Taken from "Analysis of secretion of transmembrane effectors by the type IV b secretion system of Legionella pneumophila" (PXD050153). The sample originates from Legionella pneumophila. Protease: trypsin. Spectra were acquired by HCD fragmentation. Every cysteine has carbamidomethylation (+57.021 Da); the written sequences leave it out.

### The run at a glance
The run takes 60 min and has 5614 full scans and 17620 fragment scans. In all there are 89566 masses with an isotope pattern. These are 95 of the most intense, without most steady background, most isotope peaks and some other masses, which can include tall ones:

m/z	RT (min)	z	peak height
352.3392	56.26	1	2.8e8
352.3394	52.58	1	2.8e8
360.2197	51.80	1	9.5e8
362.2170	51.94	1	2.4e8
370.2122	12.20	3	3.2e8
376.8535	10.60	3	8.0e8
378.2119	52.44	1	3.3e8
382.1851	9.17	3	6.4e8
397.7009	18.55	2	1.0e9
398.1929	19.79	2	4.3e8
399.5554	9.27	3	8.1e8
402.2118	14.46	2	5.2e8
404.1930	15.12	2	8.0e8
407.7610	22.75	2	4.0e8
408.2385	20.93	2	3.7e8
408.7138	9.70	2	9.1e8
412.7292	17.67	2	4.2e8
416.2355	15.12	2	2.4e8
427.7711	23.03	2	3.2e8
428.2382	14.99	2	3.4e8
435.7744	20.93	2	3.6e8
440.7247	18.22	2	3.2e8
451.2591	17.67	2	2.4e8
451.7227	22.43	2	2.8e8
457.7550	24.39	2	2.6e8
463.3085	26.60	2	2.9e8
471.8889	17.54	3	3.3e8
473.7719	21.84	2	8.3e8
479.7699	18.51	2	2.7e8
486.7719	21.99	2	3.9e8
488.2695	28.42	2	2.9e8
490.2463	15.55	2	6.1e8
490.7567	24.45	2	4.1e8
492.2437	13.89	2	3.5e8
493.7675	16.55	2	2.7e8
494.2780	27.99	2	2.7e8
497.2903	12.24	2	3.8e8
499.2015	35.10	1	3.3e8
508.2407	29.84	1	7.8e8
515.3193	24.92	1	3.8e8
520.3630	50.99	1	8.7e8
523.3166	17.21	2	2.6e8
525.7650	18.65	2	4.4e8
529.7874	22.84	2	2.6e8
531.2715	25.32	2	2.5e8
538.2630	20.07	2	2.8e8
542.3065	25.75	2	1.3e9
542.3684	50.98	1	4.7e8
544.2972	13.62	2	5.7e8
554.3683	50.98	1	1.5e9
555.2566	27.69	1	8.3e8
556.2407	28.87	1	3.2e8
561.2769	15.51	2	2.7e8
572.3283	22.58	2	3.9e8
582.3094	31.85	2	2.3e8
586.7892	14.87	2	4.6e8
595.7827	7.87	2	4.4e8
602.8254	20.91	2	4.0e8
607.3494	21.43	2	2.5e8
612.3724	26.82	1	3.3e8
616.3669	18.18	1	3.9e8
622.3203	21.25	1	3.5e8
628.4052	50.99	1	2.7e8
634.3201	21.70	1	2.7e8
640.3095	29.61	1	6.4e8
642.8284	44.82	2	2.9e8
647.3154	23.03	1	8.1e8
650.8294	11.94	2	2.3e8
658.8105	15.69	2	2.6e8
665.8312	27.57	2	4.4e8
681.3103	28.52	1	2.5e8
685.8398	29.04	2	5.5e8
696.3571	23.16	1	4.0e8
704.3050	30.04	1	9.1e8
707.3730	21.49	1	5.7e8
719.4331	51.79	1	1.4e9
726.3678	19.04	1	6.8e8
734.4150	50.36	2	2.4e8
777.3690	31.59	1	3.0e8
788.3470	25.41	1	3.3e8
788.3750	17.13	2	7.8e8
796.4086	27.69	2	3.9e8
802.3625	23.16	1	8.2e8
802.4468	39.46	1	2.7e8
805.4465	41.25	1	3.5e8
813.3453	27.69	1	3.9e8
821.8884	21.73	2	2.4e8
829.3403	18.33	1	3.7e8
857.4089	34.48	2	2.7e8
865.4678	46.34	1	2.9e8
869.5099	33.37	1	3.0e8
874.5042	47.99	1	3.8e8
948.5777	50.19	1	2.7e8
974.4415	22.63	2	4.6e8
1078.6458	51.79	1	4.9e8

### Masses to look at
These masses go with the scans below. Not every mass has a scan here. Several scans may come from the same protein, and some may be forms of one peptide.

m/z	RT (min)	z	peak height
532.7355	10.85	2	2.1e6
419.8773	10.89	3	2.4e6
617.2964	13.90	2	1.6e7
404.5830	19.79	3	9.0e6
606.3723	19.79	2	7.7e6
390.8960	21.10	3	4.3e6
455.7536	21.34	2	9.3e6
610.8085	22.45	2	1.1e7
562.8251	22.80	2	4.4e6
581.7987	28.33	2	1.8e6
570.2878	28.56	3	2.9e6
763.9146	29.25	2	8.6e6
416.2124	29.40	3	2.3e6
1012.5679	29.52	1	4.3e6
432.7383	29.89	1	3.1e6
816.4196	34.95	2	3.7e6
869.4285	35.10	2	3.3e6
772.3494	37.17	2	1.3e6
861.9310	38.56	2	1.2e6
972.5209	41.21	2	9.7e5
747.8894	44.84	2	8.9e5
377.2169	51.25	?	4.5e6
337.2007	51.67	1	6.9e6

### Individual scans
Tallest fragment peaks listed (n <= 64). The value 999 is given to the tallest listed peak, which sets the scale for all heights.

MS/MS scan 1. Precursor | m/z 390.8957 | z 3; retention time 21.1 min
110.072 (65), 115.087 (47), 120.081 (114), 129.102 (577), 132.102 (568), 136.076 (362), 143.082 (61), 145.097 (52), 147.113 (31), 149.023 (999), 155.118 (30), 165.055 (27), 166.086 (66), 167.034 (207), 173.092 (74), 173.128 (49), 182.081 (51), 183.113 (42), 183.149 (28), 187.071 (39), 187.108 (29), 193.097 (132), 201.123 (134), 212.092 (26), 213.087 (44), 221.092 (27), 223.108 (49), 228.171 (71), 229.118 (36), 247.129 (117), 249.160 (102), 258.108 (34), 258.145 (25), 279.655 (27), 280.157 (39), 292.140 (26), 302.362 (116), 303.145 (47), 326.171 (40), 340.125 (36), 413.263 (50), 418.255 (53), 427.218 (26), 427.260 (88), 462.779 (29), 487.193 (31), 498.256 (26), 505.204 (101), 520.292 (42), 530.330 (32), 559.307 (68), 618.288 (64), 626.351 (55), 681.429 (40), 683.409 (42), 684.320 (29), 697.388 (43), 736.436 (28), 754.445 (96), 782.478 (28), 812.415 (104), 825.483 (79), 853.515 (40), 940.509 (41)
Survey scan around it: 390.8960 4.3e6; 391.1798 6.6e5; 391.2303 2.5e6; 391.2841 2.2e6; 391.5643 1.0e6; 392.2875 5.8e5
ID: unidentified

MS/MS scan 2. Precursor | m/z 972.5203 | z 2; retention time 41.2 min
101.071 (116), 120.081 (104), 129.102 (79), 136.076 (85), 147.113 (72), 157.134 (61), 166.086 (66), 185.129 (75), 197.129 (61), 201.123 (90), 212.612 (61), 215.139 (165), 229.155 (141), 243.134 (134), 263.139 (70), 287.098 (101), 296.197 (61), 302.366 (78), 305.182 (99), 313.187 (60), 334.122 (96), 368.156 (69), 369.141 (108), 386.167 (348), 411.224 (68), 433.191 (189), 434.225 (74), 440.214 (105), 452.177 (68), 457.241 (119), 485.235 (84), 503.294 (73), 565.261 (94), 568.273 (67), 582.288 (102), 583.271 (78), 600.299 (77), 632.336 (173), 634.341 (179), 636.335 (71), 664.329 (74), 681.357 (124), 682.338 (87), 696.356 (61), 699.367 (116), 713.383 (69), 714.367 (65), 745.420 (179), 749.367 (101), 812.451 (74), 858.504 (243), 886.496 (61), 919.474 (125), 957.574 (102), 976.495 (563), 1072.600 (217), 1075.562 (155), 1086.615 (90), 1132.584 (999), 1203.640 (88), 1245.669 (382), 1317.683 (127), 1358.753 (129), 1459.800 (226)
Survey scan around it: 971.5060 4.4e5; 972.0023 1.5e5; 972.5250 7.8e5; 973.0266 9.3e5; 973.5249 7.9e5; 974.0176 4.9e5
ID: VGNDVTLIGVGGIDSLESAK, 99%
What each peak is:
101.071 116 n/a
120.081 104 n/a
129.102 79 a2
136.076 85 n/a
147.113 72 y1
157.134 61 n/a
166.086 66 n/a
185.129 75 n/a
197.129 61 int(TL-H2O)
201.123 90 y2-NH3
212.612 61 n/a
215.139 165 int(TL)
229.155 141 n/a
243.134 134 int(LE)
263.139 70 n/a
287.098 101 int(GND)
296.197 61 n/a
302.366 78 n/a
305.182 99 y3
313.187 60 n/a
334.122 96 n/a
368.156 69 b4-H2O
369.141 108 b4-NH3
386.167 348 b4
411.224 68 n/a
433.191 189 n/a
434.225 74 y4
440.214 105 n/a
452.177 68 n/a
457.241 119 a5
485.235 84 b5
503.294 73 n/a
565.261 94 n/a
568.273 67 b6-H2O
582.288 102 n/a
583.271 78 n/a
600.299 77 n/a
632.336 173 n/a
634.341 179 y6
636.335 71 n/a
664.329 74 n/a
681.357 124 b7-H2O
682.338 87 b7-NH3
696.356 61 n/a
699.367 116 b7
713.383 69 n/a
714.367 65 n/a
745.420 179 n/a
749.367 101 y7
812.451 74 b8
858.504 243 n/a
886.496 61 n/a
919.474 125 y9
957.574 102 n/a
976.495 563 y10
1072.600 217 n/a
1075.562 155 y11
1086.615 90 n/a
1132.584 999 y12
1203.640 88 n/a
1245.669 382 y13
1317.683 127 n/a
1358.753 129 y14
1459.800 226 y15

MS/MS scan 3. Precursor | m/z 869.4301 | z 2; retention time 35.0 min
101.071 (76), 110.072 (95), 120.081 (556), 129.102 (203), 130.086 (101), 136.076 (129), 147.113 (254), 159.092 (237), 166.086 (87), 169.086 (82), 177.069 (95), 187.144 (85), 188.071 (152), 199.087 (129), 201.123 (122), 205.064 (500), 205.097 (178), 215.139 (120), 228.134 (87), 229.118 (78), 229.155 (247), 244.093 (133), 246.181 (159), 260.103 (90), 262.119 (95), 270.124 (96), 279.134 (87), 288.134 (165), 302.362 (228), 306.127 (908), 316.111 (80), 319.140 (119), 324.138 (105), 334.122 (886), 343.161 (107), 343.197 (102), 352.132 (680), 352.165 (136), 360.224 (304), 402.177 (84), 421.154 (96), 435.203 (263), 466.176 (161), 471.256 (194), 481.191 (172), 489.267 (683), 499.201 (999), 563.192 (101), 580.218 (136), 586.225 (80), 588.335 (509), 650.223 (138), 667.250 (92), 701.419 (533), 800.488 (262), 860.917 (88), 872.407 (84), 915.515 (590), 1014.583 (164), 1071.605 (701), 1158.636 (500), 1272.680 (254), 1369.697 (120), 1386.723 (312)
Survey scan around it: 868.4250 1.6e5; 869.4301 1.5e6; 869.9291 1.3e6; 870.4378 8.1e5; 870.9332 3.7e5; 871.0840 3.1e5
ID: M[+15.9949]GFNNSGVDVLVENVK, 99%
What each peak is:
101.071 76 n/a
110.072 95 n/a
120.081 556 immonium F
129.102 203 y1-H2O
130.086 101 y1-NH3
136.076 129 n/a
147.113 254 y1
159.092 237 n/a
166.086 87 n/a
169.086 82 n/a
177.069 95 a2
187.144 85 n/a
188.071 152 n/a
199.087 129 n/a
201.123 122 int(VE-CO)
205.064 500 b2
205.097 178 int(GF)
215.139 120 n/a
228.134 87 n/a
229.118 78 int(VE)
229.155 247 y2-NH3
244.093 133 int(EN)
246.181 159 y2
260.103 90 n/a
262.119 95 int(FN)
270.124 96 n/a
279.134 87 n/a
288.134 165 b3-CH4SO
302.362 228 n/a
306.127 908 n/a
316.111 80 n/a
319.140 119 int(GFN)
324.138 105 a3
334.122 886 b3-H2O
343.161 107 int(VEN)
343.197 102 y3-NH3
352.132 680 b3
352.165 136 n/a
360.224 304 y3
402.177 84 b4-CH4SO
421.154 96 n/a
435.203 263 n/a
466.176 161 b4
471.256 194 y4-H2O
481.191 172 n/a
489.267 683 y4
499.201 999 n/a
563.192 101 b5-NH3
580.218 136 b5
586.225 80 n/a
588.335 509 y5
650.223 138 b6-NH3
667.250 92 b6
701.419 533 y6
800.488 262 y7
860.917 88 prec-NH3²⁺
872.407 84 n/a
915.515 590 y8
1014.583 164 y9
1071.605 701 y10
1158.636 500 y11
1272.680 254 y12
1369.697 120 y13-NH3
1386.723 312 y13

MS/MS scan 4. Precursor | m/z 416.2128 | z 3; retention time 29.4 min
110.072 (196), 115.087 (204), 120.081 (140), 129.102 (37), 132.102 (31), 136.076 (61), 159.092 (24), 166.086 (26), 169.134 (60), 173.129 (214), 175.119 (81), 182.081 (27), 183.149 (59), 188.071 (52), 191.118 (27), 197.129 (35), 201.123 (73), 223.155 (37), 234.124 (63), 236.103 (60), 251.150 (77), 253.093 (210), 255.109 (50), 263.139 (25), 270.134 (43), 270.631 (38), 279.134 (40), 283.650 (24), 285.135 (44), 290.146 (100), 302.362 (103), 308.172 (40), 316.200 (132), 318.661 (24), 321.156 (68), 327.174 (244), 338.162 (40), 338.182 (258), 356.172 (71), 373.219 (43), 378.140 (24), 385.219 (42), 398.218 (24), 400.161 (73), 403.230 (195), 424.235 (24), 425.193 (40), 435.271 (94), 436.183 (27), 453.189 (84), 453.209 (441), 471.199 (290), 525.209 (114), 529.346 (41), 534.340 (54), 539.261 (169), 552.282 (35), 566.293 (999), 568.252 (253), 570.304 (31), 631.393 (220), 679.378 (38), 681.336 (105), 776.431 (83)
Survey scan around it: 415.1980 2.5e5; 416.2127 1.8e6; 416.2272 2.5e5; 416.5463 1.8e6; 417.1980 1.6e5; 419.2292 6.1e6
ID: AFHDPLLDRY, 99%
What each peak is:
110.072 196 immonium H
115.087 204 n/a
120.081 140 immonium F
129.102 37 n/a
132.102 31 n/a
136.076 61 immonium Y
159.092 24 n/a
166.086 26 n/a
169.134 60 n/a
173.129 214 n/a
175.119 81 n/a
182.081 27 y1
183.149 59 n/a
188.071 52 n/a
191.118 27 a2
197.129 35 n/a
201.123 73 n/a
223.155 37 n/a
234.124 63 n/a
236.103 60 b4²⁺
251.150 77 n/a
253.093 210 int(HD)
255.109 50 n/a
263.139 25 n/a
270.134 43 n/a
270.631 38 n/a
279.134 40 n/a
283.650 24 y4²⁺
285.135 44 int(FH)
290.146 100 n/a
302.362 103 n/a
308.172 40 n/a
316.200 132 n/a
318.661 24 n/a
321.156 68 y2-NH3
327.174 244 n/a
338.162 40 b3-H2O
338.182 258 y2
356.172 71 b3
373.219 43 n/a
378.140 24 n/a
385.219 42 int(LDR)
398.218 24 n/a
400.161 73 int(FHD)
403.230 195 n/a
424.235 24 n/a
425.193 40 n/a
435.271 94 n/a
436.183 27 y3-NH3
453.189 84 b4-H2O
453.209 441 y3
471.199 290 b4
525.209 114 n/a
529.346 41 n/a
534.340 54 n/a
539.261 169 n/a
552.282 35 n/a
566.293 999 y4
568.252 253 b5
570.304 31 n/a
631.393 220 n/a
679.378 38 y5
681.336 105 b6
776.431 83 y6

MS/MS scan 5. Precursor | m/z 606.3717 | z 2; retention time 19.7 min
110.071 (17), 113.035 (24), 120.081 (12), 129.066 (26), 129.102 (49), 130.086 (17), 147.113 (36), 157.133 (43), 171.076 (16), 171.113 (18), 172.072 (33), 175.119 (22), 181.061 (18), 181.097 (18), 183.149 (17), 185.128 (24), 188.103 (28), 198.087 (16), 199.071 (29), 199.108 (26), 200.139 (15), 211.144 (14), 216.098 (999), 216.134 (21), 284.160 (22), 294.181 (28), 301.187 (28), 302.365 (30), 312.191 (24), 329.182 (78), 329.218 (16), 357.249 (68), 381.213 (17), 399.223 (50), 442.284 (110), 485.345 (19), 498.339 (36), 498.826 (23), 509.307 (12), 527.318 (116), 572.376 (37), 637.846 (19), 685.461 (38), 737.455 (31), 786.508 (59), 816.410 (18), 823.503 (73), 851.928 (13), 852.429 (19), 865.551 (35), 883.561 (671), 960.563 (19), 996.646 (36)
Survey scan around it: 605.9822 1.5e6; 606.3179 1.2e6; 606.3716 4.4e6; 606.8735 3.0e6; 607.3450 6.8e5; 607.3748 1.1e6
ID: TNIPTLSKPIK, 99%
What each peak is:
110.071 17 n/a
113.035 24 n/a
120.081 12 n/a
129.066 26 n/a
129.102 49 y1-H2O
130.086 17 y1-NH3
147.113 36 y1
157.133 43 n/a
171.076 16 n/a
171.113 18 int(PT-CO)
172.072 33 n/a
175.119 22 n/a
181.061 18 n/a
181.097 18 int(PT-H2O)
183.149 17 int(IP-CO)
185.128 24 n/a
188.103 28 a2
198.087 16 b2-H2O
199.071 29 b2-NH3
199.108 26 int(PT)
200.139 15 n/a
211.144 14 int(IP)
216.098 999 b2
216.134 21 int(SK)
284.160 22 n/a
294.181 28 int(IPT-H2O)
301.187 28 a3
302.365 30 n/a
312.191 24 int(IPT)
329.182 78 b3
329.218 16 int(LSK)
357.249 68 y3
381.213 17 n/a
399.223 50 int(PTLS)
442.284 110 y8²⁺
485.345 19 y4
498.339 36 n/a
498.826 23 y9²⁺
509.307 12 n/a
527.318 116 int(PTLSK)
572.376 37 y5
637.846 19 n/a
685.461 38 y6
737.455 31 n/a
786.508 59 y7
816.410 18 n/a
823.503 73 n/a
851.928 13 n/a
852.429 19 n/a
865.551 35 y8-H2O
883.561 671 y8
960.563 19 n/a
996.646 36 y9

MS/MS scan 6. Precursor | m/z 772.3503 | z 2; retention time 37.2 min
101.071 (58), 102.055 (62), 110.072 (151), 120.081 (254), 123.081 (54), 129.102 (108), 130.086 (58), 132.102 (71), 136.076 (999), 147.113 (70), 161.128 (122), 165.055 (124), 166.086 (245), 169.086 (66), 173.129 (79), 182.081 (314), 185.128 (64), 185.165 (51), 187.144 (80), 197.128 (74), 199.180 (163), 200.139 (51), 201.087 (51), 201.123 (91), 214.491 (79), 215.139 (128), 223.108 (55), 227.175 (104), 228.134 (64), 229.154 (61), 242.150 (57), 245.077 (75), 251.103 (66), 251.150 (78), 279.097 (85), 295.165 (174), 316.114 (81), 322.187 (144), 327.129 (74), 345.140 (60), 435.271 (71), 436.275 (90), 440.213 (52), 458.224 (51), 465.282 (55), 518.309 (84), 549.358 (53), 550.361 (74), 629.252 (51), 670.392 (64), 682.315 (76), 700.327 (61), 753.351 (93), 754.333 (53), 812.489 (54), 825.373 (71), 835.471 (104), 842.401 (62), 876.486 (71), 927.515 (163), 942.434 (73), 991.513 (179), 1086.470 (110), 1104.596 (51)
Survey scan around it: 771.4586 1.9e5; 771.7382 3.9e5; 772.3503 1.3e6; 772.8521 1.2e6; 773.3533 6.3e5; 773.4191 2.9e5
ID: ETNLNQAAEDYLY, 99%
What each peak is:
101.071 58 immonium Q
102.055 62 a1
110.072 151 n/a
120.081 254 n/a
123.081 54 n/a
129.102 108 n/a
130.086 58 n/a
132.102 71 n/a
136.076 999 immonium Y
147.113 70 n/a
161.128 122 n/a
165.055 124 n/a
166.086 245 n/a
169.086 66 n/a
173.129 79 n/a
182.081 314 y1
185.128 64 n/a
185.165 51 n/a
187.144 80 n/a
197.128 74 n/a
199.180 163 n/a
200.139 51 n/a
201.087 51 n/a
201.123 91 n/a
214.491 79 n/a
215.139 128 n/a
223.108 55 n/a
227.175 104 n/a
228.134 64 n/a
229.154 61 n/a
242.150 57 n/a
245.077 75 n/a
251.103 66 n/a
251.150 78 n/a
279.097 85 n/a
295.165 174 y2
316.114 81 int(AED)
322.187 144 n/a
327.129 74 b3-H2O
345.140 60 b3
435.271 71 n/a
436.275 90 n/a
440.213 52 b4-H2O
458.224 51 b4
465.282 55 n/a
518.309 84 n/a
549.358 53 n/a
550.361 74 n/a
629.252 51 n/a
670.392 64 n/a
682.315 76 b6-H2O
700.327 61 b6
753.351 93 b7-H2O
754.333 53 b7-NH3
812.489 54 n/a
825.373 71 b8-NH3
835.471 104 n/a
842.401 62 b8
876.486 71 n/a
927.515 163 n/a
942.434 73 n/a
991.513 179 n/a
1086.470 110 b10
1104.596 51 n/a

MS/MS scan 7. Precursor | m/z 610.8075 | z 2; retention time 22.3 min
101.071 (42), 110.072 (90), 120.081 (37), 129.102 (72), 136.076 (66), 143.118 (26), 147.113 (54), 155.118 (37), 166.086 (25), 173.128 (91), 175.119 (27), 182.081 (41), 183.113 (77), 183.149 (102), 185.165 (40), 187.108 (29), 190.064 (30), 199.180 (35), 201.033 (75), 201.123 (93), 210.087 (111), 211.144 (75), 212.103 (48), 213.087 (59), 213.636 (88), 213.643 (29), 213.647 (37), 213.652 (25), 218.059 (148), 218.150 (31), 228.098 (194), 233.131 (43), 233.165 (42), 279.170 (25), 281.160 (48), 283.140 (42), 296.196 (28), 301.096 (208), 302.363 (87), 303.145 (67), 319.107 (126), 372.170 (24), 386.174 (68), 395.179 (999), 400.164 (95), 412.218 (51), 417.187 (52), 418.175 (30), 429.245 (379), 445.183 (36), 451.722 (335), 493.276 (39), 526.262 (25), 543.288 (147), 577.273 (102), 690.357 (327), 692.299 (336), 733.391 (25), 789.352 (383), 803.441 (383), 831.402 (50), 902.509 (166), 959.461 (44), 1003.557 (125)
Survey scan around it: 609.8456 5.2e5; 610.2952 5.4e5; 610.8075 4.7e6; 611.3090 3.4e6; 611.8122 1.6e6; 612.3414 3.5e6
ID: GCTVIFNPNAK, 99%
What each peak is:
101.071 42 n/a
110.072 90 n/a
120.081 37 immonium F
129.102 72 y1-H2O
136.076 66 n/a
143.118 26 n/a
147.113 54 y1
155.118 37 n/a
166.086 25 n/a
173.128 91 n/a
175.119 27 n/a
182.081 41 n/a
183.113 77 n/a
183.149 102 n/a
185.165 40 n/a
187.108 29 n/a
190.064 30 a2
199.180 35 n/a
201.033 75 n/a
201.123 93 y2-NH3
210.087 111 n/a
211.144 75 n/a
212.103 48 n/a
213.087 59 n/a
213.636 88 n/a
213.643 29 n/a
213.647 37 n/a
213.652 25 n/a
218.059 148 b2
218.150 31 y2
228.098 194 n/a
233.131 43 n/a
233.165 42 n/a
279.170 25 n/a
281.160 48 n/a
283.140 42 int(PNA)
296.196 28 n/a
301.096 208 b3-H2O
302.363 87 n/a
303.145 67 n/a
319.107 126 b3
372.170 24 n/a
386.174 68 n/a
395.179 999 n/a
400.164 95 b4-H2O
412.218 51 y4-NH3
417.187 52 n/a
418.175 30 b4
429.245 379 y4
445.183 36 n/a
451.722 335 n/a
493.276 39 y9-H2O²⁺
526.262 25 y5-NH3
543.288 147 y5
577.273 102 n/a
690.357 327 y6
692.299 336 n/a
733.391 25 n/a
789.352 383 n/a
803.441 383 y7
831.402 50 n/a
902.509 166 y8
959.461 44 n/a
1003.557 125 y9

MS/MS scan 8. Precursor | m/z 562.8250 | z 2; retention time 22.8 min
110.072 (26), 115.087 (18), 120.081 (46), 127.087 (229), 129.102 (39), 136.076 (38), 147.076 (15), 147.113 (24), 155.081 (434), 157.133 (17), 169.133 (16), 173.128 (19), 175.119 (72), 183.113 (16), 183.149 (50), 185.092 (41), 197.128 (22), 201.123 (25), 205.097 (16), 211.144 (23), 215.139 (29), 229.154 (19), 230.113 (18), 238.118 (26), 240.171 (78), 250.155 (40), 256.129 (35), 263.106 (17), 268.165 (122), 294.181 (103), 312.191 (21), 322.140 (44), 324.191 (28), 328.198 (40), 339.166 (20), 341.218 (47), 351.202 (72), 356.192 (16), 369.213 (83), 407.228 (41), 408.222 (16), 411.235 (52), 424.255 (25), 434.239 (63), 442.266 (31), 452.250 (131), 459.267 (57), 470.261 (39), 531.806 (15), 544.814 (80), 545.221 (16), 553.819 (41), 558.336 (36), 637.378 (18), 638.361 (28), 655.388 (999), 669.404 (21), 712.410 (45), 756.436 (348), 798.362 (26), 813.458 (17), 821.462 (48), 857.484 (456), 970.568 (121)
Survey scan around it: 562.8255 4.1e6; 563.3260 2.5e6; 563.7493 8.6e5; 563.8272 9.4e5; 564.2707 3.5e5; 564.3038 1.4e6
ID: GPLTTPVGGGIR, 99%
What each peak is:
110.072 26 n/a
115.087 18 n/a
120.081 46 n/a
127.087 229 a2
129.102 39 n/a
136.076 38 n/a
147.076 15 n/a
147.113 24 n/a
155.081 434 b2
157.133 17 n/a
169.133 16 int(PV-CO)
173.128 19 n/a
175.119 72 y1
183.113 16 n/a
183.149 50 int(PL-CO)
185.092 41 n/a
197.128 22 int(PV)
201.123 25 n/a
205.097 16 n/a
211.144 23 int(PL)
215.139 29 int(LT)
229.154 19 n/a
230.113 18 n/a
238.118 26 n/a
240.171 78 a3
250.155 40 b3-H2O
256.129 35 n/a
263.106 17 n/a
268.165 122 b3
294.181 103 int(PLT-H2O)
312.191 21 int(PLT)
322.140 44 n/a
324.191 28 n/a
328.198 40 y7²⁺
339.166 20 n/a
341.218 47 a4
351.202 72 b4-H2O
356.192 16 n/a
369.213 83 b4
407.228 41 n/a
408.222 16 n/a
411.235 52 n/a
424.255 25 n/a
434.239 63 n/a
442.266 31 a5
452.250 131 b5-H2O
459.267 57 y5
470.261 39 b5
531.806 15 n/a
544.814 80 n/a
545.221 16 n/a
553.819 41 prec-H2O²⁺
558.336 36 y6
637.378 18 n/a
638.361 28 y7-NH3
655.388 999 y7
669.404 21 n/a
712.410 45 n/a
756.436 348 y8
798.362 26 n/a
813.458 17 n/a
821.462 48 n/a
857.484 456 y9
970.568 121 y10

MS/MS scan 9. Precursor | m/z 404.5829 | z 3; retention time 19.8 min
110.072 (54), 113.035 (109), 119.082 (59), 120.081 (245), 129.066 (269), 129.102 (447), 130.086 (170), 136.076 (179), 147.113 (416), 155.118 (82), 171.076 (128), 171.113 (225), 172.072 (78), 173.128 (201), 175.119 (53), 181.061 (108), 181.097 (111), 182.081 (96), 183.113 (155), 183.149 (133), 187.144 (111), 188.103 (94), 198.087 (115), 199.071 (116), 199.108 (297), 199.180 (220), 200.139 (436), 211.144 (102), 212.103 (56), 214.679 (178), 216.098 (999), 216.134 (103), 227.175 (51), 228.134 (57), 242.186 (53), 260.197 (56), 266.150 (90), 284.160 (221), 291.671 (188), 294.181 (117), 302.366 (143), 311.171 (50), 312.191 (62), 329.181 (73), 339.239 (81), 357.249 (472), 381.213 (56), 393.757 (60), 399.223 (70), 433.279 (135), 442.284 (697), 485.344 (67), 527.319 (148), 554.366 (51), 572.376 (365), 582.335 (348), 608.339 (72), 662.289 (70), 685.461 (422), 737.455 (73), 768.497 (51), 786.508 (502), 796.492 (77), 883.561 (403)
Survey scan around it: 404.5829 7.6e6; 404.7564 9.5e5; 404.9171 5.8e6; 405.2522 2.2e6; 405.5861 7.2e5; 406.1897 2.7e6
The same neutral mass as scan 5, in a different charge state and at about the same time. Recurring here: that scan's y1, y3, y4, y5, y6, y7, y8 and y8²⁺.
ID: TNIPTLSKPIK, 99%
What each peak is:
110.072 54 n/a
113.035 109 n/a
119.082 59 n/a
120.081 245 n/a
129.066 269 n/a
129.102 447 y1-H2O
130.086 170 y1-NH3
136.076 179 n/a
147.113 416 y1
155.118 82 n/a
171.076 128 n/a
171.113 225 int(PT-CO)
172.072 78 n/a
173.128 201 n/a
175.119 53 n/a
181.061 108 n/a
181.097 111 int(PT-H2O)
182.081 96 n/a
183.113 155 n/a
183.149 133 int(IP-CO)
187.144 111 n/a
188.103 94 a2
198.087 115 b2-H2O
199.071 116 b2-NH3
199.108 297 int(PT)
199.180 220 n/a
200.139 436 int(NI-CO)
211.144 102 int(IP)
212.103 56 n/a
214.679 178 n/a
216.098 999 b2
216.134 103 int(SK)
227.175 51 n/a
228.134 57 int(NI)
242.186 53 y2-H2O
260.197 56 y2
266.150 90 n/a
284.160 221 n/a
291.671 188 n/a
294.181 117 int(IPT-H2O)
302.366 143 n/a
311.171 50 b3-H2O
312.191 62 int(IPT)
329.181 73 b3
339.239 81 y3-H2O
357.249 472 y3
381.213 56 n/a
393.757 60 y7²⁺
399.223 70 int(PTLS)
433.279 135 y8-H2O²⁺
442.284 697 y8²⁺
485.344 67 y4
527.319 148 int(PTLSK)
554.366 51 y5-H2O
572.376 365 y5
582.335 348 n/a
608.339 72 n/a
662.289 70 n/a
685.461 422 y6
737.455 73 n/a
768.497 51 y7-H2O
786.508 502 y7
796.492 77 n/a
883.561 403 y8

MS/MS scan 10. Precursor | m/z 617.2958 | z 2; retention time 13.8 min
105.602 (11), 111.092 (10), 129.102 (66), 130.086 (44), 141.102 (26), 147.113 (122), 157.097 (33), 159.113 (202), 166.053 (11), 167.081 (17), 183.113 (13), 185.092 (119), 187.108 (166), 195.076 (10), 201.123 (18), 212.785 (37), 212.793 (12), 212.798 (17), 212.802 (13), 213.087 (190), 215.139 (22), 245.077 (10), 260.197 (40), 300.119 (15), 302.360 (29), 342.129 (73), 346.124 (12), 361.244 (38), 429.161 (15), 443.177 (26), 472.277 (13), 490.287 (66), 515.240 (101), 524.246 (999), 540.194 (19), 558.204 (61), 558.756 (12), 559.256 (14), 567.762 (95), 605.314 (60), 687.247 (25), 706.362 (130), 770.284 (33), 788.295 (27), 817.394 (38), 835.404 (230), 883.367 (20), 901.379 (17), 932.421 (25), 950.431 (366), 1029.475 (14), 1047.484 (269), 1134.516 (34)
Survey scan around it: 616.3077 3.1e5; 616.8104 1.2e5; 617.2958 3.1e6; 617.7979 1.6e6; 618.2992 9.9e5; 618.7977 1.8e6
ID: VSPDETDETLK, 99%
What each peak is:
105.602 11 n/a
111.092 10 n/a
129.102 66 y1-H2O
130.086 44 y1-NH3
141.102 26 n/a
147.113 122 y1
157.097 33 int(SP-CO)
159.113 202 a2
166.053 11 n/a
167.081 17 int(SP-H2O)
183.113 13 n/a
185.092 119 int(SP)
187.108 166 b2
195.076 10 n/a
201.123 18 n/a
212.785 37 n/a
212.793 12 n/a
212.798 17 n/a
212.802 13 n/a
213.087 190 int(PD)
215.139 22 int(TL)
245.077 10 int(DE)
260.197 40 y2
300.119 15 int(SPD)
302.360 29 n/a
342.129 73 int(PDE)
346.124 12 int(DET)
361.244 38 y3
429.161 15 int(SPDE)
443.177 26 int(PDET)
472.277 13 y4-H2O
490.287 66 y4
515.240 101 y9-H2O²⁺
524.246 999 y9²⁺
540.194 19 n/a
558.204 61 int(PDETD)
558.756 12 y10-H2O²⁺
559.256 14 y10-H2O²⁺+i
567.762 95 y10²⁺
605.314 60 y5
687.247 25 int(PDETDE)
706.362 130 y6
770.284 33 n/a
788.295 27 n/a
817.394 38 y7-H2O
835.404 230 y7
883.367 20 n/a
901.379 17 n/a
932.421 25 y8-H2O
950.431 366 y8
1029.475 14 y9-H2O
1047.484 269 y9
1134.516 34 y10

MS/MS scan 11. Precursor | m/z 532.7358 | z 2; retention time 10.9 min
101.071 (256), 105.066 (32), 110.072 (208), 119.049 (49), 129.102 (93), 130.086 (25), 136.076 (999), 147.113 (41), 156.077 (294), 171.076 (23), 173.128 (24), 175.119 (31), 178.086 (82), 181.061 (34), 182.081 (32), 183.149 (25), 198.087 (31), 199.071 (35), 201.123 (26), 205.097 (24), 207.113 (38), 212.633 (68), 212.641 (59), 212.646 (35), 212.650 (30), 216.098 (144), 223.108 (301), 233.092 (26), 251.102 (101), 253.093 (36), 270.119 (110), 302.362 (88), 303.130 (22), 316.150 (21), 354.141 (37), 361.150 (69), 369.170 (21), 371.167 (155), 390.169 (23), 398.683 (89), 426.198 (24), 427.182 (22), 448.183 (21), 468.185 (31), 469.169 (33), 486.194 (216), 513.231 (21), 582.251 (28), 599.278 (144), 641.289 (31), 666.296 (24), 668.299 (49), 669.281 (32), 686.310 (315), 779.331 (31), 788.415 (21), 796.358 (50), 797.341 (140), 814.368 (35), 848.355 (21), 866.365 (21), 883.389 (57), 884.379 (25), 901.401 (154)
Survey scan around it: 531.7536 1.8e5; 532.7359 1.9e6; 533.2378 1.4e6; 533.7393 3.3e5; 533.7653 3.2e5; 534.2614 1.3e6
ID: YSQSLDTNH, 99%
What each peak is:
101.071 256 immonium Q
105.066 32 n/a
110.072 208 immonium H
119.049 49 n/a
129.102 93 n/a
130.086 25 n/a
136.076 999 immonium Y
147.113 41 n/a
156.077 294 y1
171.076 23 n/a
173.128 24 int(SL-CO)
175.119 31 n/a
178.086 82 n/a
181.061 34 n/a
182.081 32 n/a
183.149 25 n/a
198.087 31 int(SQ-H2O)
199.071 35 n/a
201.123 26 int(SL)
205.097 24 n/a
207.113 38 n/a
212.633 68 n/a
212.641 59 n/a
212.646 35 n/a
212.650 30 n/a
216.098 144 int(SQ)
223.108 301 a2
233.092 26 b2-H2O
251.102 101 b2
253.093 36 y2-NH3
270.119 110 y2
302.362 88 n/a
303.130 22 int(SQS)
316.150 21 int(SLD)
354.141 37 y3-NH3
361.150 69 b3-H2O
369.170 21 n/a
371.167 155 y3
390.169 23 n/a
398.683 89 y7-H2O²⁺
426.198 24 n/a
427.182 22 n/a
448.183 21 b4-H2O
468.185 31 y4-H2O
469.169 33 y4-NH3
486.194 216 y4
513.231 21 n/a
582.251 28 y5-NH3
599.278 144 y5
641.289 31 n/a
666.296 24 n/a
668.299 49 y6-H2O
669.281 32 y6-NH3
686.310 315 y6
779.331 31 n/a
788.415 21 n/a
796.358 50 y7-H2O
797.341 140 y7-NH3
814.368 35 y7
848.355 21 n/a
866.365 21 n/a
883.389 57 y8-H2O
884.379 25 y8-NH3
901.401 154 y8

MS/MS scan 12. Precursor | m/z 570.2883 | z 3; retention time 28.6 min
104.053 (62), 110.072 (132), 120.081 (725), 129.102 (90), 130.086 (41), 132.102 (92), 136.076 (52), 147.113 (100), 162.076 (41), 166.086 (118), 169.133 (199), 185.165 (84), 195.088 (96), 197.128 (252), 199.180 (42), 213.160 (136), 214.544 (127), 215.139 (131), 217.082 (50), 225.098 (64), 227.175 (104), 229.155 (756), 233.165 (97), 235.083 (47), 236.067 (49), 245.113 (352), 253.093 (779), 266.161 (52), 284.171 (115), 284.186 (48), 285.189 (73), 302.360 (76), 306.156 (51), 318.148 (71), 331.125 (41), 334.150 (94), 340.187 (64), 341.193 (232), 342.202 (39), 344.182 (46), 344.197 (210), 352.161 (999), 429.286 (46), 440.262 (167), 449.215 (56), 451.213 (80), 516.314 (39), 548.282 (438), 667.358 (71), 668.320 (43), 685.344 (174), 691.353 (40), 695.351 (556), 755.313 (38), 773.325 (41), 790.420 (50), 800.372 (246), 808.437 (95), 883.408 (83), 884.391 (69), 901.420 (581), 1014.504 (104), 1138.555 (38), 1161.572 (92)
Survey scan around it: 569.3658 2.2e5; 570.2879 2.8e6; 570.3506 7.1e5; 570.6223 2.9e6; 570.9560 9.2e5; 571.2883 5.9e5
ID: DHVPVFITDNMVGHK, 99%
What each peak is:
104.053 62 immonium M
110.072 132 immonium H
120.081 725 immonium F
129.102 90 y1-H2O
130.086 41 y1-NH3
132.102 92 n/a
136.076 52 n/a
147.113 100 y1
162.076 41 n/a
166.086 118 n/a
169.133 199 int(VP-CO)
185.165 84 n/a
195.088 96 int(GH)
197.128 252 int(VP)
199.180 42 n/a
213.160 136 n/a
214.544 127 n/a
215.139 131 int(IT)
217.082 50 int(TD)
225.098 64 a2
227.175 104 n/a
229.155 756 n/a
233.165 97 n/a
235.083 47 b2-H2O
236.067 49 n/a
245.113 352 n/a
253.093 779 b2
266.161 52 y2-H2O
284.171 115 y2
284.186 48 n/a
285.189 73 n/a
302.360 76 n/a
306.156 51 n/a
318.148 71 n/a
331.125 41 int(TDN)
334.150 94 b3-H2O
340.187 64 n/a
341.193 232 y3
342.202 39 n/a
344.182 46 n/a
344.197 210 int(PVF)
352.161 999 b3
429.286 46 n/a
440.262 167 y4
449.215 56 b4
451.213 80 y8²⁺
516.314 39 n/a
548.282 438 b5
667.358 71 a6
668.320 43 y6-NH3
685.344 174 y6
691.353 40 n/a
695.351 556 b6
755.313 38 n/a
773.325 41 n/a
790.420 50 b7-H2O
800.372 246 y7
808.437 95 b7
883.408 83 y8-H2O
884.391 69 y8-NH3
901.420 581 y8
1014.504 104 y9
1138.555 38 b10
1161.572 92 y10

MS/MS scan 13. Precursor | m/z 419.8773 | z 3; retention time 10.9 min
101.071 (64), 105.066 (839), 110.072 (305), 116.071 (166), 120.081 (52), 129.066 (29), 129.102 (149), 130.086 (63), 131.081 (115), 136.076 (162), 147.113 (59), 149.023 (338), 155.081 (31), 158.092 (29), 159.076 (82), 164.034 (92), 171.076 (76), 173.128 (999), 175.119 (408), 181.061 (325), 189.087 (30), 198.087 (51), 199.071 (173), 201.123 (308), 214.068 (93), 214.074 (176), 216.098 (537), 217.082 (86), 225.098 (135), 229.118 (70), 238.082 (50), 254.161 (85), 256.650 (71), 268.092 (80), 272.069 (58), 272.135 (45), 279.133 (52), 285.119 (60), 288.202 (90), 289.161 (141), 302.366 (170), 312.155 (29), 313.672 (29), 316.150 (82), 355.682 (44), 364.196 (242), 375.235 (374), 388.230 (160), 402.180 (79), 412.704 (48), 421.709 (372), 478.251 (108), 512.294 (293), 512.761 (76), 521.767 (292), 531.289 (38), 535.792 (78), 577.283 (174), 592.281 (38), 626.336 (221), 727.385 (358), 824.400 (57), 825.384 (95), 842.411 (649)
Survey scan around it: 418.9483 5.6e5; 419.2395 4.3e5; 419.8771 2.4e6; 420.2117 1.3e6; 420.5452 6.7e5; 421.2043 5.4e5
ID: SQSLDTNHSLR, 99%
What each peak is:
101.071 64 immonium Q
105.066 839 n/a
110.072 305 immonium H
116.071 166 n/a
120.081 52 n/a
129.066 29 n/a
129.102 149 n/a
130.086 63 n/a
131.081 115 n/a
136.076 162 n/a
147.113 59 n/a
149.023 338 n/a
155.081 31 n/a
158.092 29 y1-NH3
159.076 82 n/a
164.034 92 n/a
171.076 76 n/a
173.128 999 int(SL-CO)
175.119 408 y1
181.061 325 n/a
189.087 30 int(DT-CO)
198.087 51 b2-H2O
199.071 173 b2-NH3
201.123 308 int(SL)
214.068 93 n/a
214.074 176 n/a
216.098 537 b2
217.082 86 int(DT)
225.098 135 int(HS)
229.118 70 int(LD)
238.082 50 n/a
254.161 85 n/a
256.650 71 y4²⁺
268.092 80 n/a
272.069 58 n/a
272.135 45 n/a
279.133 52 n/a
285.119 60 b3-H2O
288.202 90 y2
289.161 141 n/a
302.366 170 n/a
312.155 29 n/a
313.672 29 y5²⁺
316.150 82 int(SLD)
355.682 44 y6-NH3²⁺
364.196 242 y6²⁺
375.235 374 y3
388.230 160 n/a
402.180 79 n/a
412.704 48 y7-H2O²⁺
421.709 372 y7²⁺
478.251 108 y8²⁺
512.294 293 y4
512.761 76 y9-H2O²⁺
521.767 292 y9²⁺
531.289 38 n/a
535.792 78 n/a
577.283 174 y10-NH3²⁺
592.281 38 n/a
626.336 221 y5
727.385 358 y6
824.400 57 y7-H2O
825.384 95 y7-NH3
842.411 649 y7

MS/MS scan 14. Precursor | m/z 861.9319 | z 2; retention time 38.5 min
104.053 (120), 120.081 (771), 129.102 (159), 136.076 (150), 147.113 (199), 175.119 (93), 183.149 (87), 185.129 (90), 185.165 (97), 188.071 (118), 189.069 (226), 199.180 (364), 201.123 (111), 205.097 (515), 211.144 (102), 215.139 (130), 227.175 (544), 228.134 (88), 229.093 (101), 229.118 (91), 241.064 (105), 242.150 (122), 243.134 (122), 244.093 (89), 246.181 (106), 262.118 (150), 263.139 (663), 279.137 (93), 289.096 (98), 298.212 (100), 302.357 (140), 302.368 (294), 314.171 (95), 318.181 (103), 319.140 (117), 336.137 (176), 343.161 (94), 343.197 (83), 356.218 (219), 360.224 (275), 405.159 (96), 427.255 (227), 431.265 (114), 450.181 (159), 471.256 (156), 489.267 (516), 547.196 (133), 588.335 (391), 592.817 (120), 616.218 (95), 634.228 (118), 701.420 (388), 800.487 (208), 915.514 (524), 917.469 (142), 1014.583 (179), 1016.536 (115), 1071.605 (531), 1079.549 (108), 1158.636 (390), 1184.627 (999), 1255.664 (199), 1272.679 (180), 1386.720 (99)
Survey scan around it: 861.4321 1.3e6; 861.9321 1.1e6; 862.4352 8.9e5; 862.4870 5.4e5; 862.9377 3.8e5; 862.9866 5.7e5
ID: MGFNNSGVDVLVENVK isolated at M+1, 99%
What each peak is:
104.053 120 immonium M
120.081 771 immonium F
129.102 159 y1-H2O
136.076 150 n/a
147.113 199 y1
175.119 93 n/a
183.149 87 n/a
185.129 90 n/a
185.165 97 n/a
188.071 118 n/a
189.069 226 b2
199.180 364 n/a
201.123 111 int(VE-CO)
205.097 515 int(GF)
211.144 102 n/a
215.139 130 n/a
227.175 544 n/a
228.134 88 n/a
229.093 101 int(NN)
229.118 91 int(VE)
241.064 105 n/a
242.150 122 n/a
243.134 122 n/a
244.093 89 int(EN)
246.181 106 y2
262.118 150 int(FN)
263.139 663 n/a
279.137 93 n/a
289.096 98 n/a
298.212 100 n/a
302.357 140 n/a
302.368 294 n/a
314.171 95 int(VDV)
318.181 103 n/a
319.140 117 int(GFN)
336.137 176 b3
343.161 94 int(VEN)
343.197 83 y3-NH3
356.218 219 n/a
360.224 275 y3
405.159 96 n/a
427.255 227 int(VDVL)
431.265 114 n/a
450.181 159 b4
471.256 156 y4-H2O
489.267 516 y4
547.196 133 b5-NH3
588.335 391 y5
592.817 120 n/a
616.218 95 n/a
634.228 118 b6-NH3
701.420 388 y6
800.487 208 y7
915.514 524 y8
917.469 142 n/a
1014.583 179 y9
1016.536 115 n/a
1071.605 531 y10
1079.549 108 n/a
1158.636 390 y11
1184.627 999 n/a
1255.664 199 y12-NH3
1272.679 180 y12
1386.720 99 y13

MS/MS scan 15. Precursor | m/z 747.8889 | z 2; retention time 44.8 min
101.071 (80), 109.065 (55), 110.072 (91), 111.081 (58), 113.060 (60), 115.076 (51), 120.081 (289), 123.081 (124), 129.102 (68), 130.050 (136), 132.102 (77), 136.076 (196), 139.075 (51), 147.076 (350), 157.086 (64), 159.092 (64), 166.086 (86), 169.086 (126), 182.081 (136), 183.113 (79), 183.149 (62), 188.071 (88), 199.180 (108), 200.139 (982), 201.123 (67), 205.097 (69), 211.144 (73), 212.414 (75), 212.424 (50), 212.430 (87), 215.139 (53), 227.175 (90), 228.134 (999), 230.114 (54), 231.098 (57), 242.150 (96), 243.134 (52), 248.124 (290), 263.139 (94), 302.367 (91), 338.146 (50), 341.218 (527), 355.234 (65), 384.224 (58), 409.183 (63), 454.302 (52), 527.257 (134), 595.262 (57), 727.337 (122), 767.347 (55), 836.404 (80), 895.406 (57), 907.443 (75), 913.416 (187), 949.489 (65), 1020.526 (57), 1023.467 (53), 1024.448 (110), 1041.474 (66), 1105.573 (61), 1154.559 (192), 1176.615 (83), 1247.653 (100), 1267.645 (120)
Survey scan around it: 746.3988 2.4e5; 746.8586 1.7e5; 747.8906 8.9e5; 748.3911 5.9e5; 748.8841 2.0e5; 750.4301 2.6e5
ID: unknown

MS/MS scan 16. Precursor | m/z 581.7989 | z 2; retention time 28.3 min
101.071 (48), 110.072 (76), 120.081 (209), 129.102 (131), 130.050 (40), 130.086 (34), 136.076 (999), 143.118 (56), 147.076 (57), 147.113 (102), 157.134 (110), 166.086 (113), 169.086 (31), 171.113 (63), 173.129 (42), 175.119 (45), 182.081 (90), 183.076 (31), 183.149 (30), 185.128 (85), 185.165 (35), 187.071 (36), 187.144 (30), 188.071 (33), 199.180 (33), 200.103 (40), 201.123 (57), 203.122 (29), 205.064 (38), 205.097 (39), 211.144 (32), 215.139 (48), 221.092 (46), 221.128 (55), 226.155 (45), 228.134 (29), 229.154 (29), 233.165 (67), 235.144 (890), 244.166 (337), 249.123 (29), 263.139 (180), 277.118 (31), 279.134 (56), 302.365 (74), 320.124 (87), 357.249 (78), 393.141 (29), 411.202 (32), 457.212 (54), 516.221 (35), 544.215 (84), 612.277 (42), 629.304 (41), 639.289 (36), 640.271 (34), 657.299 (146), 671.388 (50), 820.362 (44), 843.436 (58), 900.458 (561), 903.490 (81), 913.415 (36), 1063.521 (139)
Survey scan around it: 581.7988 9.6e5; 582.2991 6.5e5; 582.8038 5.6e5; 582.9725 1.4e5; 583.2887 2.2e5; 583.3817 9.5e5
ID: VYGGDQWLPK, 99%
What each peak is:
101.071 48 immonium Q
110.072 76 n/a
120.081 209 n/a
129.102 131 y1-H2O
130.050 40 n/a
130.086 34 y1-NH3
136.076 999 immonium Y
143.118 56 n/a
147.076 57 n/a
147.113 102 y1
157.134 110 n/a
166.086 113 n/a
169.086 31 n/a
171.113 63 n/a
173.129 42 n/a
175.119 45 n/a
182.081 90 n/a
183.076 31 n/a
183.149 30 int(LP-CO)
185.128 85 n/a
185.165 35 n/a
187.071 36 n/a
187.144 30 n/a
188.071 33 n/a
199.180 33 n/a
200.103 40 n/a
201.123 57 n/a
203.122 29 n/a
205.064 38 n/a
205.097 39 n/a
211.144 32 int(LP)
215.139 48 n/a
221.092 46 int(YG)
221.128 55 n/a
226.155 45 y2-H2O
228.134 29 n/a
229.154 29 n/a
233.165 67 n/a
235.144 890 a2
244.166 337 y2
249.123 29 n/a
263.139 180 b2
277.118 31 n/a
279.134 56 n/a
302.365 74 n/a
320.124 87 n/a
357.249 78 y3
393.141 29 int(YGGD)
411.202 32 n/a
457.212 54 n/a
516.221 35 n/a
544.215 84 n/a
612.277 42 n/a
629.304 41 n/a
639.289 36 n/a
640.271 34 n/a
657.299 146 n/a
671.388 50 y5
820.362 44 n/a
843.436 58 y7
900.458 561 y8
903.490 81 n/a
913.415 36 n/a
1063.521 139 y9

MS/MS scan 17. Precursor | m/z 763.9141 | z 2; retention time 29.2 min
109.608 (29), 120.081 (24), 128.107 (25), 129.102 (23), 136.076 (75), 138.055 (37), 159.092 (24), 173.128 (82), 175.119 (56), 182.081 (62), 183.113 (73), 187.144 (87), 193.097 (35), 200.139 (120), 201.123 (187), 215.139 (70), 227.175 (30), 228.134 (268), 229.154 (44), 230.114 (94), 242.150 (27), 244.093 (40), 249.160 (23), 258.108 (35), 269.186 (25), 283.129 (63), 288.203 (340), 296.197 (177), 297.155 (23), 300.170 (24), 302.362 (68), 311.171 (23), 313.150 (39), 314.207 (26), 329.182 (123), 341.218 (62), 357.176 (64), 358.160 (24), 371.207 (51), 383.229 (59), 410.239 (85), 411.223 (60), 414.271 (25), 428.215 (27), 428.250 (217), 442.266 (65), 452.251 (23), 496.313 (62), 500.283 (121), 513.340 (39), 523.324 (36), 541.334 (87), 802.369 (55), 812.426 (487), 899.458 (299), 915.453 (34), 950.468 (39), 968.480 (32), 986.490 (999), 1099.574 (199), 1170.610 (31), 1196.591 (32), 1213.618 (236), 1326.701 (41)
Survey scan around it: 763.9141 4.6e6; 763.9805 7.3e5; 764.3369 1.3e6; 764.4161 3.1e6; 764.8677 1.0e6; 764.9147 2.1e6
ID: VTINISSPNTPDLR, 99%
What each peak is:
109.608 29 n/a
120.081 24 n/a
128.107 25 n/a
129.102 23 n/a
136.076 75 n/a
138.055 37 n/a
159.092 24 n/a
173.128 82 a2
175.119 56 y1
182.081 62 n/a
183.113 73 b2-H2O
187.144 87 int(TI-CO)
193.097 35 n/a
200.139 120 int(IN-CO)
201.123 187 b2
215.139 70 int(TI)
227.175 30 n/a
228.134 268 int(IN)
229.154 44 n/a
230.114 94 n/a
242.150 27 n/a
244.093 40 n/a
249.160 23 n/a
258.108 35 n/a
269.186 25 n/a
283.129 63 n/a
288.203 340 y2
296.197 177 b3-H2O
297.155 23 n/a
300.170 24 n/a
302.362 68 n/a
311.171 23 int(TIN-H2O)
313.150 39 int(PNT)
314.207 26 b3
329.182 123 int(TIN)
341.218 62 int(INI)
357.176 64 n/a
358.160 24 n/a
371.207 51 n/a
383.229 59 n/a
410.239 85 b4-H2O
411.223 60 b4-NH3
414.271 25 n/a
428.215 27 n/a
428.250 217 b4
442.266 65 int(TINI)
452.251 23 n/a
496.313 62 n/a
500.283 121 y4
513.340 39 a5
523.324 36 b5-H2O
541.334 87 b5
802.369 55 n/a
812.426 487 y7
899.458 299 y8
915.453 34 n/a
950.468 39 n/a
968.480 32 y9-H2O
986.490 999 y9
1099.574 199 y10
1170.610 31 n/a
1196.591 32 y11-NH3
1213.618 236 y11
1326.701 41 y12

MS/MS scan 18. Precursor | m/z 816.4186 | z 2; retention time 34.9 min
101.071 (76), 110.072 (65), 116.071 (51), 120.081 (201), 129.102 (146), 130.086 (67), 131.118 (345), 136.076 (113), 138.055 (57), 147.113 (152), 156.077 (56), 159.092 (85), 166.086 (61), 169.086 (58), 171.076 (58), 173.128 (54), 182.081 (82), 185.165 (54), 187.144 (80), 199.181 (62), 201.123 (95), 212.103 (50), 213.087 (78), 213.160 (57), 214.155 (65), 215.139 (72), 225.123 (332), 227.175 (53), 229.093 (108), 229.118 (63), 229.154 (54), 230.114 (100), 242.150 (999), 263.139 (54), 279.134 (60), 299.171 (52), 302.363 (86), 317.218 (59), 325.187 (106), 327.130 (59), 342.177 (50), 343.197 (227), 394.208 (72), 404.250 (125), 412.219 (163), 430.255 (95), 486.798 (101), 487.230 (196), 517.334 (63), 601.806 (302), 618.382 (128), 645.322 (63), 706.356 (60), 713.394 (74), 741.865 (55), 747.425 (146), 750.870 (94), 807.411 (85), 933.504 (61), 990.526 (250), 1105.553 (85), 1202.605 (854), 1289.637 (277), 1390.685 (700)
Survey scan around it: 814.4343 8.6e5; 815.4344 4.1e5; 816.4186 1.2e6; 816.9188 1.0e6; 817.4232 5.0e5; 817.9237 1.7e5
ID: IQTSPDGWETLSGIK, 99%
What each peak is:
101.071 76 immonium Q
110.072 65 n/a
116.071 51 n/a
120.081 201 n/a
129.102 146 y1-H2O
130.086 67 y1-NH3
131.118 345 n/a
136.076 113 n/a
138.055 57 n/a
147.113 152 y1
156.077 56 n/a
159.092 85 immonium W
166.086 61 n/a
169.086 58 n/a
171.076 58 n/a
173.128 54 int(LS-CO)
182.081 82 n/a
185.165 54 n/a
187.144 80 int(TL-CO)
199.181 62 n/a
201.123 95 int(LS)
212.103 50 int(QT-H2O)
213.087 78 int(PD)
213.160 57 n/a
214.155 65 a2
215.139 72 int(TL)
225.123 332 b2-NH3
227.175 53 n/a
229.093 108 n/a
229.118 63 n/a
229.154 54 n/a
230.114 100 int(QT)
242.150 999 b2
263.139 54 n/a
279.134 60 n/a
299.171 52 n/a
302.363 86 n/a
317.218 59 y3
325.187 106 b3-H2O
327.130 59 n/a
342.177 50 n/a
343.197 227 b3
394.208 72 n/a
404.250 125 y4
412.219 163 b4-H2O
430.255 95 n/a
486.798 101 n/a
487.230 196 n/a
517.334 63 y5
601.806 302 y11²⁺
618.382 128 y6
645.322 63 y12²⁺
706.356 60 n/a
713.394 74 n/a
741.865 55 n/a
747.425 146 y7
750.870 94 y14-H2O²⁺
807.411 85 prec-H2O²⁺
933.504 61 y8
990.526 250 y9
1105.553 85 y10
1202.605 854 y11
1289.637 277 y12
1390.685 700 y13

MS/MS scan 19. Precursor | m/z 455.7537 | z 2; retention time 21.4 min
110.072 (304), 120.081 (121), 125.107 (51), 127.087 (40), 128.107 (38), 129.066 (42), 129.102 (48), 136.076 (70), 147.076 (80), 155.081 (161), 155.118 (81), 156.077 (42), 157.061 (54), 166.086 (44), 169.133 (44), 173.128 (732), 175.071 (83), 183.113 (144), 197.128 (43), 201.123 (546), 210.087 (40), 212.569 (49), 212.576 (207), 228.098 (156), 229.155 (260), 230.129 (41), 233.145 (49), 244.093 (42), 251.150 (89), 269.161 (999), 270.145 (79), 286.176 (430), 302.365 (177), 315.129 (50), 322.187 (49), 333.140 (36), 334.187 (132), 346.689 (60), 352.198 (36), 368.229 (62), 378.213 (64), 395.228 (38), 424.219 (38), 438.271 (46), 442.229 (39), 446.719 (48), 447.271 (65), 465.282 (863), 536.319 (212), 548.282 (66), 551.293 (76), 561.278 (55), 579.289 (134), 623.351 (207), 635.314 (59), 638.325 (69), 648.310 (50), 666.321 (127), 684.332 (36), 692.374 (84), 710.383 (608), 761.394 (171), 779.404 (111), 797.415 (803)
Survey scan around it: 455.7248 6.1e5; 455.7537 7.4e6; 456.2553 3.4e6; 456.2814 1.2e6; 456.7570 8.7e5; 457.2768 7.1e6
ID: ISSSAPVHL, 99%
What each peak is:
110.072 304 immonium H
120.081 121 n/a
125.107 51 n/a
127.087 40 n/a
128.107 38 n/a
129.066 42 n/a
129.102 48 n/a
136.076 70 n/a
147.076 80 int(SS-CO)
155.081 161 n/a
155.118 81 n/a
156.077 42 n/a
157.061 54 int(SS-H2O)
166.086 44 n/a
169.133 44 int(PV-CO)
173.128 732 a2
175.071 83 int(SS)
183.113 144 b2-H2O
197.128 43 int(PV)
201.123 546 b2
210.087 40 n/a
212.569 49 n/a
212.576 207 n/a
228.098 156 n/a
229.155 260 n/a
230.129 41 n/a
233.145 49 y4²⁺
244.093 42 n/a
251.150 89 y2-H2O
269.161 999 y2
270.145 79 b3-H2O
286.176 430 n/a
302.365 177 n/a
315.129 50 n/a
322.187 49 n/a
333.140 36 int(SSSA)
334.187 132 int(PVH)
346.689 60 y7-H2O²⁺
352.198 36 n/a
368.229 62 y3
378.213 64 n/a
395.228 38 n/a
424.219 38 n/a
438.271 46 n/a
442.229 39 n/a
446.719 48 n/a
447.271 65 y4-H2O
465.282 863 y4
536.319 212 y5
548.282 66 n/a
551.293 76 n/a
561.278 55 n/a
579.289 134 n/a
623.351 207 y6
635.314 59 n/a
638.325 69 n/a
648.310 50 n/a
666.321 127 n/a
684.332 36 n/a
692.374 84 y7-H2O
710.383 608 y7
761.394 171 b8-H2O
779.404 111 b8
797.415 803 y8

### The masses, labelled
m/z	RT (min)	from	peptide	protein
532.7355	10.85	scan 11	YSQSLDTNH	Multidrug efflux MFS outer membrane protein (RND family) (Q5ZXR9)
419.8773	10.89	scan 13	SQSLDTNHSLR	Multidrug efflux MFS outer membrane protein (RND family) (Q5ZXR9)
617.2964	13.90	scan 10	VSPDETDETLK	pyrD
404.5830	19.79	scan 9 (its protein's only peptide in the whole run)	TNIPTLSKPIK	Amino acid permease (A0A2S6F231) (rests on one peptide)
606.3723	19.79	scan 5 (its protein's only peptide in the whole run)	TNIPTLSKPIK	Amino acid permease (A0A2S6F231) (rests on one peptide)
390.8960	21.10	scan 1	unlabelled	-
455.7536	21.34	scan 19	ISSSAPVHL	Multidrug efflux MFS outer membrane protein (RND family) (Q5ZXR9)
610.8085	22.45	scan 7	GCTVIFNPNAK	DUF3757 domain-containing protein (A0AAN5R3K7)
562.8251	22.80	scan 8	GPLTTPVGGGIR	Isocitrate dehydrogenase [NADP] (A0A2S6F1P2)
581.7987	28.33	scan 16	VYGGDQWLPK	Isocitrate dehydrogenase [NADP] (A0A2S6F1P2)
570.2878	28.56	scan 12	DHVPVFITDNMVGHK	rpsS
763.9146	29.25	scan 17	VTINISSPNTPDLR	pyrD
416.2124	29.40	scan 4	AFHDPLLDRY	Multidrug efflux MFS outer membrane protein (RND family) (Q5ZXR9)
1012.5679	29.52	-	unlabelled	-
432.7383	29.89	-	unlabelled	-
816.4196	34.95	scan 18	IQTSPDGWETLSGIK	DUF3757 domain-containing protein (A0AAN5R3K7)
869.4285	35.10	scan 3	M[+15.9949]GFNNSGVDVLVENVK	pyrD
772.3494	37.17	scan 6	ETNLNQAAEDYLY	pyrD
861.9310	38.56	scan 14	MGFNNSGVDVLVENVK isolated at M+1	pyrD
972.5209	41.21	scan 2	VGNDVTLIGVGGIDSLESAK	pyrD
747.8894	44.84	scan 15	unlabelled	-
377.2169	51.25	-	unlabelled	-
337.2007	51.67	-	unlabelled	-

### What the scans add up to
- Scans 2, 3, 6, 10, 14 and 17: 5 peptides of Dihydroorotate dehydrogenase (quinone) (pyrD, Q5ZUH7). These scans cover residues 107-122, 139-151, 163-176, 212-222 and 280-299 of its 333 residues.
- Scans 4, 11, 13 and 19: 4 peptides of Multidrug efflux MFS outer membrane protein (RND family) (lpg0662, Q5ZXR9). These scans cover residues 43-51, 56-65 and 400-411 of its 479 residues.
- Scans 7 and 18: 2 peptides of DUF3757 domain-containing protein (I8Y58_000176, A0AAN5R3K7). These scans cover residues 38-52 and 115-125 of its 139 residues.
- Scans 8 and 16: 2 peptides of Isocitrate dehydrogenase [NADP] (C3928_04760, A0A2S6F1P2). These scans cover residues 79-88 and 103-114 of its 418 residues.